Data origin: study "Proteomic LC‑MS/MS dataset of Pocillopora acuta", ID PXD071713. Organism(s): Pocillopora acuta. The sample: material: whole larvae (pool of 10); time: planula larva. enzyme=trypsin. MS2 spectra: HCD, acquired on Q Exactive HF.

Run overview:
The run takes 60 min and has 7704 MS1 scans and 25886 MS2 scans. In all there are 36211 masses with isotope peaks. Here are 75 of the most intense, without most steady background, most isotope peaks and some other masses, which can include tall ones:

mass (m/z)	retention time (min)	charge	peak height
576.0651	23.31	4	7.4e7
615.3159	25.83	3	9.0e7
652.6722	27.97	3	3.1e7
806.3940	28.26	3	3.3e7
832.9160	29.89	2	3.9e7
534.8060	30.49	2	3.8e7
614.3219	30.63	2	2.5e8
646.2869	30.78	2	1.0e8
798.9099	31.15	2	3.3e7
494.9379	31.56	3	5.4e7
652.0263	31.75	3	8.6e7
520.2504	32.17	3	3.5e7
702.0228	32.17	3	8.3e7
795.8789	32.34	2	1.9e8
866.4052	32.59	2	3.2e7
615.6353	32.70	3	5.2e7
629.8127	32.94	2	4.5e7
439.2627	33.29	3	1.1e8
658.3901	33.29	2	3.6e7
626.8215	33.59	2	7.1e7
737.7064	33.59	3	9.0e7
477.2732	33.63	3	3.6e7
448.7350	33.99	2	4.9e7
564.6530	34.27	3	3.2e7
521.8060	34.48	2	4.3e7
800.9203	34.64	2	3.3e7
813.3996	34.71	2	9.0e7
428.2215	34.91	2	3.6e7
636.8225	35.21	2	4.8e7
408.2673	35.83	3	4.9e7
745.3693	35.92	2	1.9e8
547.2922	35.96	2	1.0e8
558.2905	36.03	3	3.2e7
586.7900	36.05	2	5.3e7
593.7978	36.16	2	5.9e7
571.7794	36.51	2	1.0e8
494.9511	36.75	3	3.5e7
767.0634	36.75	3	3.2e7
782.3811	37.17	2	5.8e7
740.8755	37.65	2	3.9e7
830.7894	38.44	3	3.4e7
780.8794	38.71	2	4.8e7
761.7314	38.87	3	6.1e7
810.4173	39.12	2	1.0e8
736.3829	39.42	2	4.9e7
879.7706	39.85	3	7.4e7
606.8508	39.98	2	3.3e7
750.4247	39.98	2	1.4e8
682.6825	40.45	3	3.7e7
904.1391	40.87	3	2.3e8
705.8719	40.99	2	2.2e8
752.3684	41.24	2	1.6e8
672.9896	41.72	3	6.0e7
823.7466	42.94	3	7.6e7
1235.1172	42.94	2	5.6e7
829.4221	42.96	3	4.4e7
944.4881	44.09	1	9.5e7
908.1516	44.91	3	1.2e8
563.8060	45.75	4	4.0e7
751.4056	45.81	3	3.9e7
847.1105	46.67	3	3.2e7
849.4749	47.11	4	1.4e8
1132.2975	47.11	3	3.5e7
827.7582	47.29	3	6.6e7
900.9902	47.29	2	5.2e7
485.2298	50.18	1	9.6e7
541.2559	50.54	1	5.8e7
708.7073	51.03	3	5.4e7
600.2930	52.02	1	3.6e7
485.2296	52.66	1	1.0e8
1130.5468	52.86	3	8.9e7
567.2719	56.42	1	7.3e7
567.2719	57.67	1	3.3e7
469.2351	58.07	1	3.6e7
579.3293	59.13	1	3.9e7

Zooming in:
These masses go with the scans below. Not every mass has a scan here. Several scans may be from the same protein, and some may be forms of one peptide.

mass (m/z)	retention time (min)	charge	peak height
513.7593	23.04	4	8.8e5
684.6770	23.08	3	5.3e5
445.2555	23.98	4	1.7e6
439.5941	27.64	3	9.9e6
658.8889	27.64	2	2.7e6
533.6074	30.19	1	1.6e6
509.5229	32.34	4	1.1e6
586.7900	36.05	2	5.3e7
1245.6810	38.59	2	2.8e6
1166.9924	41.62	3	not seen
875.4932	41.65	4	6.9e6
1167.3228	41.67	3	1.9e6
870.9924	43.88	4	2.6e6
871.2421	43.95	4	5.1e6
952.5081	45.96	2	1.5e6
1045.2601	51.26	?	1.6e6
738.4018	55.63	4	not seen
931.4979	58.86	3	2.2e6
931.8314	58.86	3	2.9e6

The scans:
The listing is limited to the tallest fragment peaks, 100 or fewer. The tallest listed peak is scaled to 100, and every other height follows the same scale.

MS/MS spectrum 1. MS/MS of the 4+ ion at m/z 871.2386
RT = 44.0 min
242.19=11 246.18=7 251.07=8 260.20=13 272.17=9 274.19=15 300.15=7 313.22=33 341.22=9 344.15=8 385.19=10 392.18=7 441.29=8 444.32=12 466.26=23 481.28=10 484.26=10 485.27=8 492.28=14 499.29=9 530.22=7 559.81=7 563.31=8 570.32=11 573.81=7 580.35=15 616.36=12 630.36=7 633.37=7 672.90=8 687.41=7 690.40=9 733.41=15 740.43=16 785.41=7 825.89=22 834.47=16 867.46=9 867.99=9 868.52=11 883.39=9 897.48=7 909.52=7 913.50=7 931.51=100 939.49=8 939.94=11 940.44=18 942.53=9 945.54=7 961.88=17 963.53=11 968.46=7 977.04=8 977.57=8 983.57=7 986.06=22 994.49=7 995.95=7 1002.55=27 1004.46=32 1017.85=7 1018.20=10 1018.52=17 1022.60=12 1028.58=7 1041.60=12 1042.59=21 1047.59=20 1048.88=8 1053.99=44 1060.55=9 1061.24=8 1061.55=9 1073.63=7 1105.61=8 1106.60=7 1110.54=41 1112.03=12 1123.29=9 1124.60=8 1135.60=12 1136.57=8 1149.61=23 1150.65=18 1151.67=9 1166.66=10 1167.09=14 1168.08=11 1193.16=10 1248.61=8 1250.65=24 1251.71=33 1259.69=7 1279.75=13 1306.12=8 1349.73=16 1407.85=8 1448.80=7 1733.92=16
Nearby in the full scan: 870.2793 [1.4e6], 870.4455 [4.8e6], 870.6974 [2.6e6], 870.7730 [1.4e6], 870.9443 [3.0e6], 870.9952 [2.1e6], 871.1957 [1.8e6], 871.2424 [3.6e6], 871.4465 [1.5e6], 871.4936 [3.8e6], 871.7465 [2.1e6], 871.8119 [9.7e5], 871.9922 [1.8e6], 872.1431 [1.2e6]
Putative IDs: {"IGGIGTVPVGRVETGILKPGMVVTFAPTGLSTEVK via the M+1 peak": 0.90}
Protein: Elongation factor 1-alpha (EF1-alpha, Q2V085, Pocillopora damicornis)
Marked peaks: [(246.18, "y2"), (313.22, "a4"), (341.22, "b4"), (385.19, "int PGMV"), (466.26, "y9^2"), (481.28, "b6-H2O"), (484.26, "int PGMVV"), (499.29, "b6"), (563.31, "y5"), (580.35, "b7-H2O"), (733.41, "y7"), (834.47, "y8"), (867.46, "y17^2"), (913.50, "y9-H2O"), (931.51, "y9"), (961.88, "y28^3"), (1002.55, "y10"), (1028.58, "y30^3"), (1047.59, "y31^3"), (1123.29, "y34^3"), (1149.61, "y11"), (1166.66, "b24^2"), (1250.65, "y12"), (1349.73, "y13"), (1448.80, "y14"), (1733.92, "y17")]

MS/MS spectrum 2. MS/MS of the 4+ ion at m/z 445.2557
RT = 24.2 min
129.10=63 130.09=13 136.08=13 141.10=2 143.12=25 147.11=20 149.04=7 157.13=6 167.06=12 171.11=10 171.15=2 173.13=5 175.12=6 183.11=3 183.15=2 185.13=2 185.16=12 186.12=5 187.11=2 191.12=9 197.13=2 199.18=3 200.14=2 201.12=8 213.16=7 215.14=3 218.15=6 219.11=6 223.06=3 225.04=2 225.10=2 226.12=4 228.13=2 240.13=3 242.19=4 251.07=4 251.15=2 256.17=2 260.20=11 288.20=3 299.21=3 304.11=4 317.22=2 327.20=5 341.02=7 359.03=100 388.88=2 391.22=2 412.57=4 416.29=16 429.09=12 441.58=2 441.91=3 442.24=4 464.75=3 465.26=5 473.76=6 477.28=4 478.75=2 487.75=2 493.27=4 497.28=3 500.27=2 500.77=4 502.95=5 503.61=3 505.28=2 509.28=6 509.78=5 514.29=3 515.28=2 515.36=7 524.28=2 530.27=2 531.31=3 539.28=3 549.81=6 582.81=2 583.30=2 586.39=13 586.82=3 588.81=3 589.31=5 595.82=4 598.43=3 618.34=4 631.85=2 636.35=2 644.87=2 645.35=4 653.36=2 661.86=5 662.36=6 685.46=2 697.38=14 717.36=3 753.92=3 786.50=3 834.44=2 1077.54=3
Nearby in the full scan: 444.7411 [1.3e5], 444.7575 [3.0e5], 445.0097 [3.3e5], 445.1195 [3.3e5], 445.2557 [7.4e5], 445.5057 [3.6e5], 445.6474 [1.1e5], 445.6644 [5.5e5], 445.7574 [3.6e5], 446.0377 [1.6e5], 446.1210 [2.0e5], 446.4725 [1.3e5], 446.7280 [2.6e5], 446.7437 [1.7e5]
Putative IDs: {"FAVRDM[Oxidation]KQTVAVGVIK": 0.98}
Protein: Elongation factor 1-alpha (EF1-alpha, Q2V085, Pocillopora damicornis)
Marked peaks: [(129.10, "y1-H2O"), (130.09, "y1-NH3"), (147.11, "y1"), (191.12, "a2"), (219.11, "b2"), (242.19, "y2-H2O"), (260.20, "y2"), (416.29, "y4"), (487.75, "b8-H2O^2"), (515.36, "y5"), (586.39, "y6"), (589.31, "b5"), (685.46, "y7"), (786.50, "y8")]

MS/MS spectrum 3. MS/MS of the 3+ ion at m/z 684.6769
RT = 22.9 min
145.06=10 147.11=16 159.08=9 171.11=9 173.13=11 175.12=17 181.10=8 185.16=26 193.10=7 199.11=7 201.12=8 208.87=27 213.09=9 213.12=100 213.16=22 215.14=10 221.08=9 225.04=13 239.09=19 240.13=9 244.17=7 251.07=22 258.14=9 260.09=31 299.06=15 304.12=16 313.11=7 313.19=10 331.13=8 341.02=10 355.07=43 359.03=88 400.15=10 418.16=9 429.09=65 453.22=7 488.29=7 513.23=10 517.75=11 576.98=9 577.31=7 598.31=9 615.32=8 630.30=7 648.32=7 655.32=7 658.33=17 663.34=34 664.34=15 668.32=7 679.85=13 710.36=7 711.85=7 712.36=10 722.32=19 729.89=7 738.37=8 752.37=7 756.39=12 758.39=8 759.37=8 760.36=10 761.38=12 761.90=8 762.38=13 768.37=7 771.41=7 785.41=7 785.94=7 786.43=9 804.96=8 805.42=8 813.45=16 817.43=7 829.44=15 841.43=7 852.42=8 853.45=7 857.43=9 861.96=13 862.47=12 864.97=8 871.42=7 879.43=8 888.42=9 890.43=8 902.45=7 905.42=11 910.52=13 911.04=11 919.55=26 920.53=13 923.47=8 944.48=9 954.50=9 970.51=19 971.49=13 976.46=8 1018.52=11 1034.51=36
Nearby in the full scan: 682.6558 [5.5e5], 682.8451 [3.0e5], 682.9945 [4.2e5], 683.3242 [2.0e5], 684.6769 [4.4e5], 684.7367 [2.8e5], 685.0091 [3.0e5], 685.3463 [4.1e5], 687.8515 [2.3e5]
Putative IDs: {"SGDASIVKM[+15.9949]IPSKPM[+15.9949]CVEK": 0.90}
Protein: Elongation factor 1-alpha (EF1-alpha, Q2V085, Pocillopora damicornis)
Marked peaks: [(145.06, "b2"), (147.11, "y1"), (258.14, "y2-H2O"), (260.09, "b3"), (313.11, "b4-H2O"), (331.13, "b4"), (400.15, "b5-H2O"), (418.16, "b5"), (453.22, "b9^2"), (513.23, "b6-H2O"), (517.75, "y9^2"), (598.31, "y16^3"), (630.30, "b7"), (658.33, "y6-CH4SO"), (663.34, "prec-CH4SO^3"), (711.85, "y12^2"), (712.36, "y12^2 13C"), (722.32, "y6"), (758.39, "b8"), (761.38, "y13^2"), (888.42, "b9-NH3"), (905.42, "b9"), (954.50, "y17^2"), (970.51, "y9-CH4SO"), (1018.52, "b10"), (1034.51, "y9")]

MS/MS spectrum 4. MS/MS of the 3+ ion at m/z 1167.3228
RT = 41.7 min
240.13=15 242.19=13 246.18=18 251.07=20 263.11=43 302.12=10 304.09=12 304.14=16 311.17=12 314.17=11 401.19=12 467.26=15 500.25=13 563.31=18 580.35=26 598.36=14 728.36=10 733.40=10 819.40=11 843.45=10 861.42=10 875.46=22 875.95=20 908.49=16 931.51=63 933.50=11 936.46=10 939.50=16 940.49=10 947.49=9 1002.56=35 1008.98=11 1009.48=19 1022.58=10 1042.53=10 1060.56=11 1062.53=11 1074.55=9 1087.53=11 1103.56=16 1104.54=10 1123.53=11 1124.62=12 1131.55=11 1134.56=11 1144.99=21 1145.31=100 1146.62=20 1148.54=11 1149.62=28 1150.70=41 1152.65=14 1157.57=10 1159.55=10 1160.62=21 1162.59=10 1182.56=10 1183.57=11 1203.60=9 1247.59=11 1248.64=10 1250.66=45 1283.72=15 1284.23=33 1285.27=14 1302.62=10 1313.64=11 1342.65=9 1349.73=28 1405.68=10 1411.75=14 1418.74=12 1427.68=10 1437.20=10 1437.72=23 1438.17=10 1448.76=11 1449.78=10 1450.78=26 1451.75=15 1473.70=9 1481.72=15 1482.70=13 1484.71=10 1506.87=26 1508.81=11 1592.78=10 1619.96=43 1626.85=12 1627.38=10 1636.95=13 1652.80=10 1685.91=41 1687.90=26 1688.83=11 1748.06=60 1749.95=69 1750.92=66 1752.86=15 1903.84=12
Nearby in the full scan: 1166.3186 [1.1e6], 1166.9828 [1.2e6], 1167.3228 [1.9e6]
Putative IDs: {"IGGIGTVPVGRVETGILKPGM[Oxidation]VVTFAPTGLSTEVK via the M+3 peak": 0.60, "IGGIGTVPVGRVETGILKP[Oxidation]GMVVTFAPTGLSTEVK via the M+3 peak": 0.30}
The fragments leave the site open.
Protein: Elongation factor 1-alpha (EF1-alpha, Q2V085, Pocillopora damicornis)
Marked peaks (best match): [(246.18, "y2"), (302.12, "int PGM[Oxidation]"), (304.14, "int GM[Oxidation]V"), (401.19, "int PGM[Oxidation]V"), (500.25, "int PGM[Oxidation]VV"), (563.31, "y5"), (580.35, "b7-H2O"), (598.36, "b7"), (733.40, "y7"), (875.46, "y17^2"), (931.51, "y9"), (939.50, "y18^2"), (1002.56, "y10"), (1144.99, "prec-CH4SO^3"), (1145.31, "prec-CH4SO^3 13C"), (1149.62, "y11"), (1250.66, "y12"), (1283.72, "b26^2"), (1284.23, "b26^2 13C"), (1349.73, "y13"), (1506.87, "b16"), (1619.96, "b17"), (1685.91, "y17-CH4SO"), (1748.06, "b18")]

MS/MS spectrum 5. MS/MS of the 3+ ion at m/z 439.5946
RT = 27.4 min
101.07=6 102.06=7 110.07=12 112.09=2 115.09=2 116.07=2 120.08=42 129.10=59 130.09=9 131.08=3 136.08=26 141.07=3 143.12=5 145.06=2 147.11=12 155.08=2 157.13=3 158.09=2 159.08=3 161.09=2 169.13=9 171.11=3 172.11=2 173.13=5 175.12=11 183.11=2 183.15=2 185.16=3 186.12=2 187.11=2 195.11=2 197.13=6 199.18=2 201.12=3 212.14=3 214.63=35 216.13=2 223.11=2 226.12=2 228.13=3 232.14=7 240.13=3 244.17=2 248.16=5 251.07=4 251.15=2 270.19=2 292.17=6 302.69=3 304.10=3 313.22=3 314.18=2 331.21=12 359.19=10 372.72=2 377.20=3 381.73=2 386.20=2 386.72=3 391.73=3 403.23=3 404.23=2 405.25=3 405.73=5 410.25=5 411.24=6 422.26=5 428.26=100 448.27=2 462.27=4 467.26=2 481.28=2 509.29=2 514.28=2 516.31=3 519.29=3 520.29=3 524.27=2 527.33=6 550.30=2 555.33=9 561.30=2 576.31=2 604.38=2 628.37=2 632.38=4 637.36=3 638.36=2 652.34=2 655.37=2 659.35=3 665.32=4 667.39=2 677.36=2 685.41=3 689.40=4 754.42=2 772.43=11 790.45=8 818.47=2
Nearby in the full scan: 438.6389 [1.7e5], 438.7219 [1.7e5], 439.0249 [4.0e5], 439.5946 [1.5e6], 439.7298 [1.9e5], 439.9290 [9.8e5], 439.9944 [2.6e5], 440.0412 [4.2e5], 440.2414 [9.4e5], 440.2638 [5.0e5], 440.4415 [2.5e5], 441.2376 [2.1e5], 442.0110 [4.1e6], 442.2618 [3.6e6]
Putative IDs: {"YKIGGIGTVPVGR": 0.99}
Protein: Elongation factor 1-alpha (EF1-alpha, Q2V085, Pocillopora damicornis)
Marked peaks: [(112.09, "imm(R-NH3)"), (131.08, "int GT-CO"), (136.08, "imm(Y)"), (141.07, "int GT-H2O"), (143.12, "int IG-CO"), (158.09, "y1-NH3"), (159.08, "int GT"), (169.13, "int VP-CO"), (171.11, "int IG"), (173.13, "int TV-CO"), (175.12, "y1"), (183.11, "int TV-H2O"), (197.13, "int VP"), (201.12, "int TV"), (214.63, "y4^2"), (228.13, "int IGG"), (232.14, "y2"), (292.17, "b2"), (314.18, "y3-NH3"), (331.21, "y3"), (386.72, "b8-H2O^2"), (405.25, "b3"), (410.25, "y4-H2O"), (411.24, "y4-NH3"), (428.26, "y4"), (462.27, "b4"), (519.29, "b5"), (527.33, "y5"), (604.38, "a6"), (628.37, "y6"), (632.38, "b6"), (667.39, "y7-H2O"), (685.41, "y7"), (689.40, "b7"), (772.43, "b8-H2O"), (790.45, "b8")]

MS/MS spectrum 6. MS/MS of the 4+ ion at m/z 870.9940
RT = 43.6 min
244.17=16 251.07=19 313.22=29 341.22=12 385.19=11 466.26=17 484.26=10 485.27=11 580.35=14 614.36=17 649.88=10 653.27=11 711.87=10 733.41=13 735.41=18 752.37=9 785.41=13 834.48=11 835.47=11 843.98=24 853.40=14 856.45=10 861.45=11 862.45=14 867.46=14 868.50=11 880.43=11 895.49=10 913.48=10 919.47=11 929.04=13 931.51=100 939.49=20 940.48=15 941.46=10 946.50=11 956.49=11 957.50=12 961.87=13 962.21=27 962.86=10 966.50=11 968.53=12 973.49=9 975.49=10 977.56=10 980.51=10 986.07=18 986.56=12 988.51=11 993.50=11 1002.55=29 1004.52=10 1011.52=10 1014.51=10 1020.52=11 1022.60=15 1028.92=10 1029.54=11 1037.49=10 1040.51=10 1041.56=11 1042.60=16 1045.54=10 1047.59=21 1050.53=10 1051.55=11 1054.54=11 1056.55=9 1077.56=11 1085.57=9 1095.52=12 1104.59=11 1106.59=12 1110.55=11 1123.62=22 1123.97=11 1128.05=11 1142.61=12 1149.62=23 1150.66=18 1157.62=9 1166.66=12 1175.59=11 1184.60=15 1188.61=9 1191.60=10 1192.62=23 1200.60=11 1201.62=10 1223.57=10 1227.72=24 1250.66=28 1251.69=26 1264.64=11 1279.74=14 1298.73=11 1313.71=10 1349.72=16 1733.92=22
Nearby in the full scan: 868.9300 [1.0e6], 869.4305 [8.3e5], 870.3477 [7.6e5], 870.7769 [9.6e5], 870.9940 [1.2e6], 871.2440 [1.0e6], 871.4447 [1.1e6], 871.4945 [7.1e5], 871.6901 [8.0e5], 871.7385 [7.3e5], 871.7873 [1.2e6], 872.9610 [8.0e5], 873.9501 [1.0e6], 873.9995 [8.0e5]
Putative IDs: {"IGGIGTVPVGRVETGILKPGMVVTFAPTGLSTEVK": 0.90}
Protein: Elongation factor 1-alpha (EF1-alpha, Q2V085, Pocillopora damicornis)
Marked peaks: [(313.22, "a4"), (341.22, "b4"), (385.19, "int PGMV"), (466.26, "y9^2"), (484.26, "int PGMVV"), (580.35, "b7-H2O"), (733.41, "y7"), (867.46, "y17^2"), (913.48, "y9-H2O"), (931.51, "y9"), (961.87, "y28^3"), (1002.55, "y10"), (1047.59, "y31^3"), (1123.62, "y22^2"), (1149.62, "y11"), (1166.66, "b24^2"), (1250.66, "y12"), (1349.72, "y13"), (1733.92, "y17")]

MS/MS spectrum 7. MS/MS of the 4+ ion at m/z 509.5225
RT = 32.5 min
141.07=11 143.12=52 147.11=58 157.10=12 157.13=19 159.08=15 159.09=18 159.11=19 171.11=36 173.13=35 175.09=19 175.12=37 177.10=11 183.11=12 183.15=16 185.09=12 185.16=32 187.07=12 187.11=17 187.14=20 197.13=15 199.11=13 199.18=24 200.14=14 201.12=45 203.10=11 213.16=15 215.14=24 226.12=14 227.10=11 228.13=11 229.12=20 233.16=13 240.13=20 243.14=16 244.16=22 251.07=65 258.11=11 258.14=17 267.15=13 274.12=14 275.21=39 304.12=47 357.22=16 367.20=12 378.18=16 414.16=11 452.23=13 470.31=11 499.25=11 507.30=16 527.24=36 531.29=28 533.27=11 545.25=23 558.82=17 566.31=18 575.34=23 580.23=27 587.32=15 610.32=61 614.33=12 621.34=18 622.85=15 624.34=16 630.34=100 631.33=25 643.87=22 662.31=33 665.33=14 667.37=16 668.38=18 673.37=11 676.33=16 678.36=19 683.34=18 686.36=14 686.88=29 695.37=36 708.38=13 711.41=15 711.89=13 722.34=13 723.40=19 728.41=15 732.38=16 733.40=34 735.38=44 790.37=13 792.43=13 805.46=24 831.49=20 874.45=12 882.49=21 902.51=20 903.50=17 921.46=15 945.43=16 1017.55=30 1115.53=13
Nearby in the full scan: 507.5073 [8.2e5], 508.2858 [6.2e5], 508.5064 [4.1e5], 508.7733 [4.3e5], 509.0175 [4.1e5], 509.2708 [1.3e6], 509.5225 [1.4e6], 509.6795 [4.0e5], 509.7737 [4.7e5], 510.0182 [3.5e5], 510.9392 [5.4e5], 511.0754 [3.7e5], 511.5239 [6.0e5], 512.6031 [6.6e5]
Putative IDs: {"YKGPSEISIRIPLSDCQK via the M+1 peak": 0.90}
Protein: Uncharacterized protein (pdam_00017406, A0A3M6V513, Pocillopora damicornis)
Marked peaks: [(147.11, "y1"), (258.14, "y2-NH3"), (378.18, "y3"), (452.23, "y8^2"), (533.27, "b5"), (566.31, "b10^2"), (580.23, "y5"), (621.34, "y11-H2O^2"), (622.85, "b11^2"), (624.34, "y17^3"), (630.34, "y11^2"), (662.31, "b6"), (686.88, "y12^2"), (790.37, "y7")]

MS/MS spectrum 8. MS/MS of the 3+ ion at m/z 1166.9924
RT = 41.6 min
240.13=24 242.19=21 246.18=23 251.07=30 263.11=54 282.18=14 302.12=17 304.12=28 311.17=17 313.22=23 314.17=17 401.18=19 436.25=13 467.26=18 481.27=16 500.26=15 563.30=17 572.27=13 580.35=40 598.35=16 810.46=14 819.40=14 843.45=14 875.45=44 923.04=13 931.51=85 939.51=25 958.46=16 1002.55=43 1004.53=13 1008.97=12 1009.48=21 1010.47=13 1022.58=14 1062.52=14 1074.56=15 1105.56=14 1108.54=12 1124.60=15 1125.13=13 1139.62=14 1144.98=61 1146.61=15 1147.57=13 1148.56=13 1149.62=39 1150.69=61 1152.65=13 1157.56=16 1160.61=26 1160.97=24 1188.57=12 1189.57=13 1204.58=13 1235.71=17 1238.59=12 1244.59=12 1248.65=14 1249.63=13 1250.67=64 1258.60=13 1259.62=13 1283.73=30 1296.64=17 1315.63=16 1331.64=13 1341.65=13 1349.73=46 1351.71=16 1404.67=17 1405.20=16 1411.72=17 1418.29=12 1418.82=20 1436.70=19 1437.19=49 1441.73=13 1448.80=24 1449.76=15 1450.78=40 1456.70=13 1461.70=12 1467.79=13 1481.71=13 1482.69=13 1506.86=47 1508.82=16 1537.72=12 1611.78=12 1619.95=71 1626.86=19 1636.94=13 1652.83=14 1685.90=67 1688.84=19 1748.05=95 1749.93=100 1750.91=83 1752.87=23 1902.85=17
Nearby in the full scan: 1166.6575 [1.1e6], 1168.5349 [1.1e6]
Putative IDs: {"IGGIGTVPVGRVETGILKPGM[Oxidation]VVTFAPTGLSTEVK via the M+2 peak": 0.65, "IGGIGTVPVGRVETGILKP[Oxidation]GMVVTFAPTGLSTEVK via the M+2 peak": 0.25}
The fragments leave the site open.
Protein: Elongation factor 1-alpha (EF1-alpha, Q2V085, Pocillopora damicornis)
Marked peaks (best match): [(246.18, "y2"), (302.12, "int PGM[Oxidation]"), (401.18, "int PGM[Oxidation]V"), (481.27, "b6-H2O"), (500.26, "int PGM[Oxidation]VV"), (563.30, "y5"), (580.35, "b7-H2O"), (598.35, "b7"), (875.45, "y17^2"), (923.04, "b19^2"), (931.51, "y9"), (939.51, "y18^2"), (1002.55, "y10"), (1149.62, "y11"), (1235.71, "b13"), (1250.67, "y12"), (1283.73, "b26^2"), (1349.73, "y13"), (1448.80, "y14"), (1506.86, "b16"), (1619.95, "b17"), (1685.90, "y17-CH4SO"), (1748.05, "b18"), (1749.93, "y17")]

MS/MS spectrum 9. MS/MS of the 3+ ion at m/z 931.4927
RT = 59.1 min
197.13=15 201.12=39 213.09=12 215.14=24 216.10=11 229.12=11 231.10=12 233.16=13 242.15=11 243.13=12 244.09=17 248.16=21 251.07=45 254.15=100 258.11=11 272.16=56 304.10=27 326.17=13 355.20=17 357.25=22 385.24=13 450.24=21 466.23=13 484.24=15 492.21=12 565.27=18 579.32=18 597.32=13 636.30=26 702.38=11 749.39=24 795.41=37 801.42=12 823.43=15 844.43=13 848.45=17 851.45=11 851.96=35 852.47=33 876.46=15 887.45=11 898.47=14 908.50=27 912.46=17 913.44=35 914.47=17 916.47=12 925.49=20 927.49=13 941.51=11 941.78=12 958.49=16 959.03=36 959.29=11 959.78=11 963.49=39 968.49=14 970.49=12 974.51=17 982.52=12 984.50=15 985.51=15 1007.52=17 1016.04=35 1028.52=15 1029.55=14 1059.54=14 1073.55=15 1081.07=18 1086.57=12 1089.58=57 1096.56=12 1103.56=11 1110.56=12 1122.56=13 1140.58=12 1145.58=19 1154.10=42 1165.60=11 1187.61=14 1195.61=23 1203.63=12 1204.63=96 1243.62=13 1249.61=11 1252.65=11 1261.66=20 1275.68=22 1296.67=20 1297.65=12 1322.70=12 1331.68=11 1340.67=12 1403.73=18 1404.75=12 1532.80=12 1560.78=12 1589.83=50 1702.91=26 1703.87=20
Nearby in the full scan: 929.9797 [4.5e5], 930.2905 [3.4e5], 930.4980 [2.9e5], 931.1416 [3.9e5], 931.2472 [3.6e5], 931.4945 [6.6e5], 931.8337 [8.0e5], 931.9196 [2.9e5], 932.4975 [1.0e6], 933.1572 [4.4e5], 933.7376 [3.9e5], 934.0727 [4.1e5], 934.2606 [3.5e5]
Putative IDs: {"LSALTEFNTLLGEQAIKDVIADCVTK": 0.90}
Protein: Phospholipase A2 (pdam_00013322, A0A3M6UPD8, Pocillopora damicornis)
Marked peaks: [(197.13, "int LT-H2O"), (201.12, "b2"), (213.09, "int TE-H2O"), (215.14, "int LT"), (216.10, "int NT"), (231.10, "int TE"), (248.16, "y2"), (254.15, "b3-H2O"), (258.11, "int EQ"), (272.16, "b3"), (357.25, "a4"), (385.24, "b4"), (450.24, "y4"), (492.21, "int TEFN"), (565.27, "y5"), (597.32, "b6-H2O"), (636.30, "y6"), (702.38, "y13^2"), (749.39, "y7"), (795.41, "y15^2"), (848.45, "y8"), (851.96, "y16^2"), (908.50, "y17^2"), (925.49, "prec-H2O^3"), (959.03, "y18^2"), (963.49, "y9"), (1007.52, "y19-NH3^2"), (1016.04, "y19^2"), (1073.55, "b10-NH3"), (1081.07, "y20-NH3^2"), (1089.58, "y20^2"), (1145.58, "y21-NH3^2"), (1154.10, "y21^2"), (1195.61, "y22-H2O^2"), (1204.63, "y22^2"), (1252.65, "y23-NH3^2"), (1296.67, "y24^2"), (1331.68, "y25-NH3^2"), (1532.80, "y14"), (1589.83, "y15"), (1702.91, "y16")]

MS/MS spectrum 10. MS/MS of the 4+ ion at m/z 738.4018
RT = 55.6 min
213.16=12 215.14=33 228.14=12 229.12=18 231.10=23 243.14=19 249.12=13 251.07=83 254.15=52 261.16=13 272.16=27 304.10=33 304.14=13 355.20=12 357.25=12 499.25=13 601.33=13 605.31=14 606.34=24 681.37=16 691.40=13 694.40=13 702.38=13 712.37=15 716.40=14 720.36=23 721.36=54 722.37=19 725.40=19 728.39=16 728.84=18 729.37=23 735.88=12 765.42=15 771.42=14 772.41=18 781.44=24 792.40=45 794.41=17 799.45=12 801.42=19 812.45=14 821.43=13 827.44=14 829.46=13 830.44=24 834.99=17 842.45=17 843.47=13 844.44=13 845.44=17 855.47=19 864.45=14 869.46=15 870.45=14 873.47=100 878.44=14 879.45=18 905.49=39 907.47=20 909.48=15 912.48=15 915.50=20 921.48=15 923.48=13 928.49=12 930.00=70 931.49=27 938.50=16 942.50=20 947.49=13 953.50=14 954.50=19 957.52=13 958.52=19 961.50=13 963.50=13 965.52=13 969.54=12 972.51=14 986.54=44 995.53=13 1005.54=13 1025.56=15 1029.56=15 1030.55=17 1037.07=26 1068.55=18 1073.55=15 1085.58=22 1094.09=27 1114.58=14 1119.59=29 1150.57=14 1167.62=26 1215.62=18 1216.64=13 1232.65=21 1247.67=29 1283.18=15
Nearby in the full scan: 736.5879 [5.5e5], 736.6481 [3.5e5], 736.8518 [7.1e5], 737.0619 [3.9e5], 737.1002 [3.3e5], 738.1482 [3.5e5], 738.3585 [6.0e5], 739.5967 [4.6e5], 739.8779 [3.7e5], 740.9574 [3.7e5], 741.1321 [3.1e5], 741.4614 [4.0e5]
Putative IDs: {"LSALTEFNTLLGEQAIKDVIADCVTKR via the M+2 peak": 0.90}
Protein: Phospholipase A2 (pdam_00013322, A0A3M6UPD8, Pocillopora damicornis)
Marked peaks: [(254.15, "b3-H2O"), (272.16, "b3"), (606.34, "y5"), (716.40, "y13^2"), (721.36, "y6"), (771.42, "y14-H2O^2"), (792.40, "y7"), (864.45, "y16-H2O^2"), (873.47, "y16^2"), (905.49, "y8"), (915.50, "b17^2"), (921.48, "y17-NH3^2"), (930.00, "y17^2"), (986.54, "y18^2"), (1037.07, "y19^2"), (1073.55, "b10-NH3"), (1085.58, "y20-NH3^2"), (1094.09, "y20^2"), (1119.59, "y10"), (1167.62, "y21^2"), (1247.67, "y11")]

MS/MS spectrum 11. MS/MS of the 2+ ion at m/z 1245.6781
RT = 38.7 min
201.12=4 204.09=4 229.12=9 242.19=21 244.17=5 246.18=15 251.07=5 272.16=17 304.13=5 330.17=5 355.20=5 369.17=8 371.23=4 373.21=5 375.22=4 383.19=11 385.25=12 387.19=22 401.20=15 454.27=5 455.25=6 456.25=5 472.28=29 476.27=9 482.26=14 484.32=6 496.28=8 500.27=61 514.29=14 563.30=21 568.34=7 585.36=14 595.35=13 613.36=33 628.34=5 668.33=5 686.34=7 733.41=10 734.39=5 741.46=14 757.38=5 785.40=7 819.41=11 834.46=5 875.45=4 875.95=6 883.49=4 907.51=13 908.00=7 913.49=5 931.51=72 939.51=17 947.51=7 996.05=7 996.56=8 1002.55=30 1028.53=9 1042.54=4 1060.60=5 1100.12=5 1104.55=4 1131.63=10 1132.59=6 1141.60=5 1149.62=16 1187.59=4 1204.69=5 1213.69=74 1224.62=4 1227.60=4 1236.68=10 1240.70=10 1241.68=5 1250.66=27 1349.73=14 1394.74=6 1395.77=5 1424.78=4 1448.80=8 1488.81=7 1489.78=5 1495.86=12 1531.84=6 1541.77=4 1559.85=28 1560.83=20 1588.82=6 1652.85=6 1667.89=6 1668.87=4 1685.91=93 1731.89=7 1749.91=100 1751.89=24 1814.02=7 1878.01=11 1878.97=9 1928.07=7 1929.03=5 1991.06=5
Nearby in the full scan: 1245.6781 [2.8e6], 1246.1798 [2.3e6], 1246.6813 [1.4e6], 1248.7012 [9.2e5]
Compared with scan 6, the neutral mass is about 990.61 Da lighter. Recurring here: that scan's y7, y9, y10, y11, y12 and y13.
Putative IDs: {"VETGILKPGM[Oxidation]VVTFAPTGLSTEVK": 0.99}
Protein: Elongation factor 1-alpha (EF1-alpha, Q2V085, Pocillopora damicornis)
Marked peaks: [(201.12, "a2"), (229.12, "b2"), (242.19, "int LK"), (246.18, "y2"), (272.16, "int TGI"), (330.17, "b3"), (375.22, "y3"), (385.25, "int TGIL"), (387.19, "b4"), (401.20, "int ETGI"), (456.25, "int PTGLS"), (472.28, "a5"), (476.27, "y4"), (482.26, "b5-H2O"), (500.27, "b5"), (563.30, "y5"), (585.36, "a6"), (595.35, "b6-H2O"), (613.36, "b6"), (733.41, "y7"), (741.46, "b7"), (834.46, "y8"), (907.51, "y18-CH4SO^2"), (931.51, "y9"), (939.51, "y18^2"), (996.05, "y19^2"), (1002.55, "y10"), (1131.63, "y22^2"), (1132.59, "y11-NH3"), (1149.62, "y11"), (1236.68, "prec-H2O^2"), (1240.70, "b12"), (1250.66, "y12"), (1349.73, "y13"), (1448.80, "y14"), (1488.81, "b14"), (1531.84, "y15-CH4SO"), (1559.85, "b15"), (1652.85, "y16"), (1685.91, "y17-CH4SO"), (1731.89, "y17-H2O"), (1749.91, "y17"), (1878.01, "y18"), (1928.07, "b19")]

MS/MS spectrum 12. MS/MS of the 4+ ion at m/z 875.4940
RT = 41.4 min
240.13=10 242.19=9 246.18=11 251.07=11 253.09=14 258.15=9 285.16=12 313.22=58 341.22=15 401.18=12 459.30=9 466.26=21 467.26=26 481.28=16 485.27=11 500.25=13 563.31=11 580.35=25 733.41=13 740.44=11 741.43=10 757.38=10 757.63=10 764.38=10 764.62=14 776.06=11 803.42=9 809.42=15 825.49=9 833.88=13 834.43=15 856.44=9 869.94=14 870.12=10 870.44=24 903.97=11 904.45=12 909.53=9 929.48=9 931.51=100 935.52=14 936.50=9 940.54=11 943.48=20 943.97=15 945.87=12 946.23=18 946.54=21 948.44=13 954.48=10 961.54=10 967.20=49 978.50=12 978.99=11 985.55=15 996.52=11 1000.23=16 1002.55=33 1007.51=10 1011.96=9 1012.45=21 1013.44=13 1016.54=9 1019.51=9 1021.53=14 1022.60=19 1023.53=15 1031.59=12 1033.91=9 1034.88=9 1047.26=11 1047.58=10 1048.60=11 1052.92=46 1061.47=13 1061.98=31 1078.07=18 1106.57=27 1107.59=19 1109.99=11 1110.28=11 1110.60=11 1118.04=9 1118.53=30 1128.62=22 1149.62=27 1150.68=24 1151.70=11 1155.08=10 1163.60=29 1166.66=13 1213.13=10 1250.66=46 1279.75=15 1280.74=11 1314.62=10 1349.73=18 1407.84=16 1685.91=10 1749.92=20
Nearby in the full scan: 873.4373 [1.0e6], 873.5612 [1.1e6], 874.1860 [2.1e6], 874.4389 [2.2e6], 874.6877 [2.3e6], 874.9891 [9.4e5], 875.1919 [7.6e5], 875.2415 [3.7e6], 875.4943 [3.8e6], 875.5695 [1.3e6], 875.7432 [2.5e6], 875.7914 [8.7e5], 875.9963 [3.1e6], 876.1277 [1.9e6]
Putative IDs: {"IGGIGTVPVGRVETGILKPGM[Oxidation]VVTFAPTGLSTEVK via the M+2 peak": 0.55, "IGGIGTVPVGRVETGILKP[Oxidation]GMVVTFAPTGLSTEVK via the M+2 peak": 0.35}
The fragments leave the site open.
Protein: Elongation factor 1-alpha (EF1-alpha, Q2V085, Pocillopora damicornis)
Marked peaks (best match): [(240.13, "int GTV-H2O"), (246.18, "y2"), (258.15, "int GTV"), (285.16, "int GGIG"), (313.22, "a4"), (341.22, "b4"), (401.18, "int PGM[Oxidation]V"), (466.26, "y9^2"), (481.28, "b6-H2O"), (563.31, "y5"), (580.35, "b7-H2O"), (733.41, "y7"), (931.51, "y9"), (967.20, "y28^3"), (1000.23, "y29^3"), (1002.55, "y10"), (1033.91, "y30^3"), (1052.92, "y31^3"), (1128.62, "y34^3"), (1149.62, "y11"), (1250.66, "y12"), (1349.73, "y13"), (1685.91, "y17-CH4SO"), (1749.92, "y17")]

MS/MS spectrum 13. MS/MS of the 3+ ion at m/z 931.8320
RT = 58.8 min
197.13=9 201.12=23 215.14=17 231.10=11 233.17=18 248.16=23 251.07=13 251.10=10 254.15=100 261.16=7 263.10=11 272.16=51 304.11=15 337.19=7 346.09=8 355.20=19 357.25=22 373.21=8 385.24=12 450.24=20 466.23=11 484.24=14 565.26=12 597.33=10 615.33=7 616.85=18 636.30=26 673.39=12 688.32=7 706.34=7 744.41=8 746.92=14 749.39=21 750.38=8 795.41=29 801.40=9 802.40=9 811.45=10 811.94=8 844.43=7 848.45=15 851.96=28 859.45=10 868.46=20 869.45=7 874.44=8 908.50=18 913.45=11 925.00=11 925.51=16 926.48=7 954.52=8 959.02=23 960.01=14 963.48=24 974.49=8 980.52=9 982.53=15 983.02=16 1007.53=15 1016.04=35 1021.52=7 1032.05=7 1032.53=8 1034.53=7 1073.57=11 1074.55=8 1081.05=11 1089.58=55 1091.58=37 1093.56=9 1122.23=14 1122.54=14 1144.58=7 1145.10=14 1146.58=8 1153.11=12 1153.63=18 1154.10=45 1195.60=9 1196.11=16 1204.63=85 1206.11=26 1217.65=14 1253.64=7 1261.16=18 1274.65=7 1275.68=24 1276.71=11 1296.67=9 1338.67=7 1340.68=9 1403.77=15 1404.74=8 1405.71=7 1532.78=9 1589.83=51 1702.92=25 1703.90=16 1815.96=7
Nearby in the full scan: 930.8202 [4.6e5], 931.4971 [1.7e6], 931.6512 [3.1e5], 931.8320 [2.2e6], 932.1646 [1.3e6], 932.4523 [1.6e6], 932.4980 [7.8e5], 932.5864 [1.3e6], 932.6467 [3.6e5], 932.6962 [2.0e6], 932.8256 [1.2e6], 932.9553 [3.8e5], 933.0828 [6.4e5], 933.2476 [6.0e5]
Putative IDs: {"LSALTEFNTLLGEQAIKDVIADCVTK via the M+1 peak": 0.90}
Protein: Phospholipase A2 (pdam_00013322, A0A3M6UPD8, Pocillopora damicornis)
Marked peaks: [(197.13, "int LT-H2O"), (201.12, "b2"), (215.14, "int LT"), (231.10, "int TE"), (248.16, "y2"), (254.15, "b3-H2O"), (272.16, "b3"), (357.25, "a4"), (373.21, "int SALT"), (385.24, "b4"), (450.24, "y4"), (565.26, "y5"), (597.33, "b6-H2O"), (615.33, "b6"), (636.30, "y6"), (744.41, "b7-H2O"), (749.39, "y7"), (795.41, "y15^2"), (848.45, "y8"), (851.96, "y16^2"), (908.50, "y17^2"), (925.51, "prec-H2O^3"), (959.02, "y18^2"), (963.48, "y9"), (1007.53, "y19-NH3^2"), (1016.04, "y19^2"), (1073.57, "b10-NH3"), (1074.55, "y10-NH3"), (1081.05, "y20-NH3^2"), (1089.58, "y20^2"), (1091.58, "y10"), (1145.10, "y21-H2O^2"), (1154.10, "y21^2"), (1195.60, "y22-H2O^2"), (1196.11, "y22-NH3^2"), (1204.63, "y22^2"), (1261.16, "y23^2"), (1275.68, "y12"), (1296.67, "y24^2"), (1403.77, "y13"), (1532.78, "y14"), (1589.83, "y15"), (1702.92, "y16"), (1815.96, "y17")]

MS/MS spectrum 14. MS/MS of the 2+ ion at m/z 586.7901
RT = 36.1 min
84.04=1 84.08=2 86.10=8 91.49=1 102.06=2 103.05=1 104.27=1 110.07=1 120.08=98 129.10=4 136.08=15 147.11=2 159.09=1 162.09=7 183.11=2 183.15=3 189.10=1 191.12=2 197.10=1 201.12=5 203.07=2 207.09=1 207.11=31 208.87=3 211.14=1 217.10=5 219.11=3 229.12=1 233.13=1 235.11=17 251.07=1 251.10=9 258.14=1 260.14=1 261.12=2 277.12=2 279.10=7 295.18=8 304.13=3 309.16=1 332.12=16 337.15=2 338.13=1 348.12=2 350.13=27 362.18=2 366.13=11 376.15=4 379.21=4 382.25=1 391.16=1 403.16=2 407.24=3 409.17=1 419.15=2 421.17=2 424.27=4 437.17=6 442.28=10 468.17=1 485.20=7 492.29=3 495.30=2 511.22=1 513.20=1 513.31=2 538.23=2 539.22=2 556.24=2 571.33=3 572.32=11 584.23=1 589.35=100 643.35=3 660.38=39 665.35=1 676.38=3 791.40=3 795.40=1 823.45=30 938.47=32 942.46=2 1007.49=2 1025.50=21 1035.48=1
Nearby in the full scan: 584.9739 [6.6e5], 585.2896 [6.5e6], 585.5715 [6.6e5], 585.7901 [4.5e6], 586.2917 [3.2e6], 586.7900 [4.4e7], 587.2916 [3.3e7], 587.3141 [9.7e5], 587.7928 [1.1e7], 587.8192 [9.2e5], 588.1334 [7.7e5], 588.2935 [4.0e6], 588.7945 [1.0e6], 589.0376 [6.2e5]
Putative IDs: {"FSDYAPLGRF": 0.99}
Protein: Elongation factor 1-alpha (EF1-alpha, Q2V085, Pocillopora damicornis)
Marked peaks: [(86.10, "imm(L/I)"), (120.08, "imm(F)"), (136.08, "imm(Y)"), (183.15, "int PL-CO"), (203.07, "int SD"), (207.11, "a2"), (211.14, "int PL"), (217.10, "b2-H2O"), (235.11, "b2"), (251.10, "int DY-CO"), (279.10, "int DY"), (295.18, "y5^2"), (332.12, "b3-H2O"), (348.12, "int SDY-H2O"), (350.13, "b3"), (362.18, "y3-NH3"), (366.13, "int SDY"), (379.21, "y3"), (424.27, "int PLGR"), (437.17, "int SDYA"), (485.20, "a4"), (492.29, "y4"), (513.20, "b4"), (556.24, "a5"), (572.32, "y5-NH3"), (584.23, "b5"), (589.35, "y5"), (643.35, "y6-NH3"), (660.38, "y6"), (823.45, "y7"), (938.47, "y8"), (1007.49, "b9"), (1025.50, "y9")]

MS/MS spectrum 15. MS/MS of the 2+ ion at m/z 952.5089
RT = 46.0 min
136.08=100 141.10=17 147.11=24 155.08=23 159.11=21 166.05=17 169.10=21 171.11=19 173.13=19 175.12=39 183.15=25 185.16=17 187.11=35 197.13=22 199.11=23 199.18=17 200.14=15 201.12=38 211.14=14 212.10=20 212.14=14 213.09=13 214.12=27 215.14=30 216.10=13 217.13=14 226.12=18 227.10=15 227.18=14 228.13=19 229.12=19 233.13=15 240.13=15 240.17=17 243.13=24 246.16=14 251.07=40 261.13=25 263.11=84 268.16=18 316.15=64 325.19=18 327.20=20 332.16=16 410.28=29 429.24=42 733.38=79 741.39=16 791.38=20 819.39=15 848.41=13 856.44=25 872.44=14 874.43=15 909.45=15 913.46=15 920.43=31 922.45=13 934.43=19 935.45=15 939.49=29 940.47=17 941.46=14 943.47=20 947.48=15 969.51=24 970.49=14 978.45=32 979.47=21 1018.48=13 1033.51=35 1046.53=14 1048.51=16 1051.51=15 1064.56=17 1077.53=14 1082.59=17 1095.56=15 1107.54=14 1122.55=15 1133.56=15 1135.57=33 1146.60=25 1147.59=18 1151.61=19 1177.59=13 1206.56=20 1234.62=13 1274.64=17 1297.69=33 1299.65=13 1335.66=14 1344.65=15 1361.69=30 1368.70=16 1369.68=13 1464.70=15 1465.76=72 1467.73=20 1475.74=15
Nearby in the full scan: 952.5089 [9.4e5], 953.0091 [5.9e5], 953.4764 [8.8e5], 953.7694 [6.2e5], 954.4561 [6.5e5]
Putative IDs: {"SVEIISQLIENGM[Oxidation]NIAR via the M+1 peak": 0.99}
Protein: Pyruvate kinase (pdam_00016763, A0A3M6TBW5, Pocillopora damicornis)
Marked peaks: [(159.11, "a2"), (169.10, "b2-H2O"), (175.12, "y1"), (187.11, "b2"), (246.16, "y2"), (316.15, "b3"), (429.24, "b4"), (791.38, "y7"), (920.43, "y8"), (969.51, "y9-CH4SO"), (1033.51, "y9"), (1082.59, "y10-CH4SO"), (1146.60, "y10"), (1274.64, "y11"), (1297.69, "y12-CH4SO"), (1344.65, "y12-NH3"), (1361.69, "y12")]

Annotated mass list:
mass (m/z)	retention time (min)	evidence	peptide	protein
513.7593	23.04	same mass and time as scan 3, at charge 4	SGDASIVKM[+15.9949]IPSKPM[+15.9949]CVEK	EF1-alpha
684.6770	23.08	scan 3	SGDASIVKM[+15.9949]IPSKPM[+15.9949]CVEK	EF1-alpha
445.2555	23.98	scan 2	FAVRDM[Oxidation]KQTVAVGVIK	EF1-alpha
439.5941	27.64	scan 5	YKIGGIGTVPVGR	EF1-alpha
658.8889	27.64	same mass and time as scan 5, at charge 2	YKIGGIGTVPVGR	EF1-alpha
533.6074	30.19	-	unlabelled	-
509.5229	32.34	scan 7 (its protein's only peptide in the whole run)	YKGPSEISIRIPLSDCQK via the M+1 peak	Uncharacterized protein (A0A3M6V513) (rests on one peptide)
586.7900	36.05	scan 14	FSDYAPLGRF	EF1-alpha
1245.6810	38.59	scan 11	VETGILKPGM[Oxidation]VVTFAPTGLSTEVK	EF1-alpha
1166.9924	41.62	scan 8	IGGIGTVPVGRVETGILKPGM[Oxidation]VVTFAPTGLSTEVK via the M+2 peak (site uncertain)	EF1-alpha
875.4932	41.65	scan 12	IGGIGTVPVGRVETGILKPGM[Oxidation]VVTFAPTGLSTEVK via the M+2 peak (site uncertain)	EF1-alpha
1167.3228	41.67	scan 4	IGGIGTVPVGRVETGILKPGM[Oxidation]VVTFAPTGLSTEVK via the M+3 peak (site uncertain)	EF1-alpha
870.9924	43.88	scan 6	IGGIGTVPVGRVETGILKPGMVVTFAPTGLSTEVK	EF1-alpha
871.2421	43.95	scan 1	IGGIGTVPVGRVETGILKPGMVVTFAPTGLSTEVK via the M+1 peak	EF1-alpha
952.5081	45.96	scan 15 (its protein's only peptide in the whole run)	SVEIISQLIENGM[Oxidation]NIAR via the M+1 peak	Pyruvate kinase (A0A3M6TBW5) (rests on one peptide)
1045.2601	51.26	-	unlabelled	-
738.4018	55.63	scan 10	LSALTEFNTLLGEQAIKDVIADCVTKR via the M+2 peak	Phospholipase A2 (A0A3M6UPD8)
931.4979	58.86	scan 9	LSALTEFNTLLGEQAIKDVIADCVTK	Phospholipase A2 (A0A3M6UPD8)
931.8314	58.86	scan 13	LSALTEFNTLLGEQAIKDVIADCVTK via the M+1 peak	Phospholipase A2 (A0A3M6UPD8)

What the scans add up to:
- Scans 1, 2, 3, 4, 5, 6, 8, 11, 12 and 14: 6 peptides of Elongation factor 1-alpha (EF1-alpha, Q2V085, Pocillopora damicornis). These scans cover residues 254-290 and 396-439 of its 462 residues.
- Scans 9, 10 and 13: 2 peptides of Phospholipase A2 (pdam_00013322, A0A3M6UPD8, Pocillopora damicornis). These scans cover residues 996-1022 of its 1025 residues.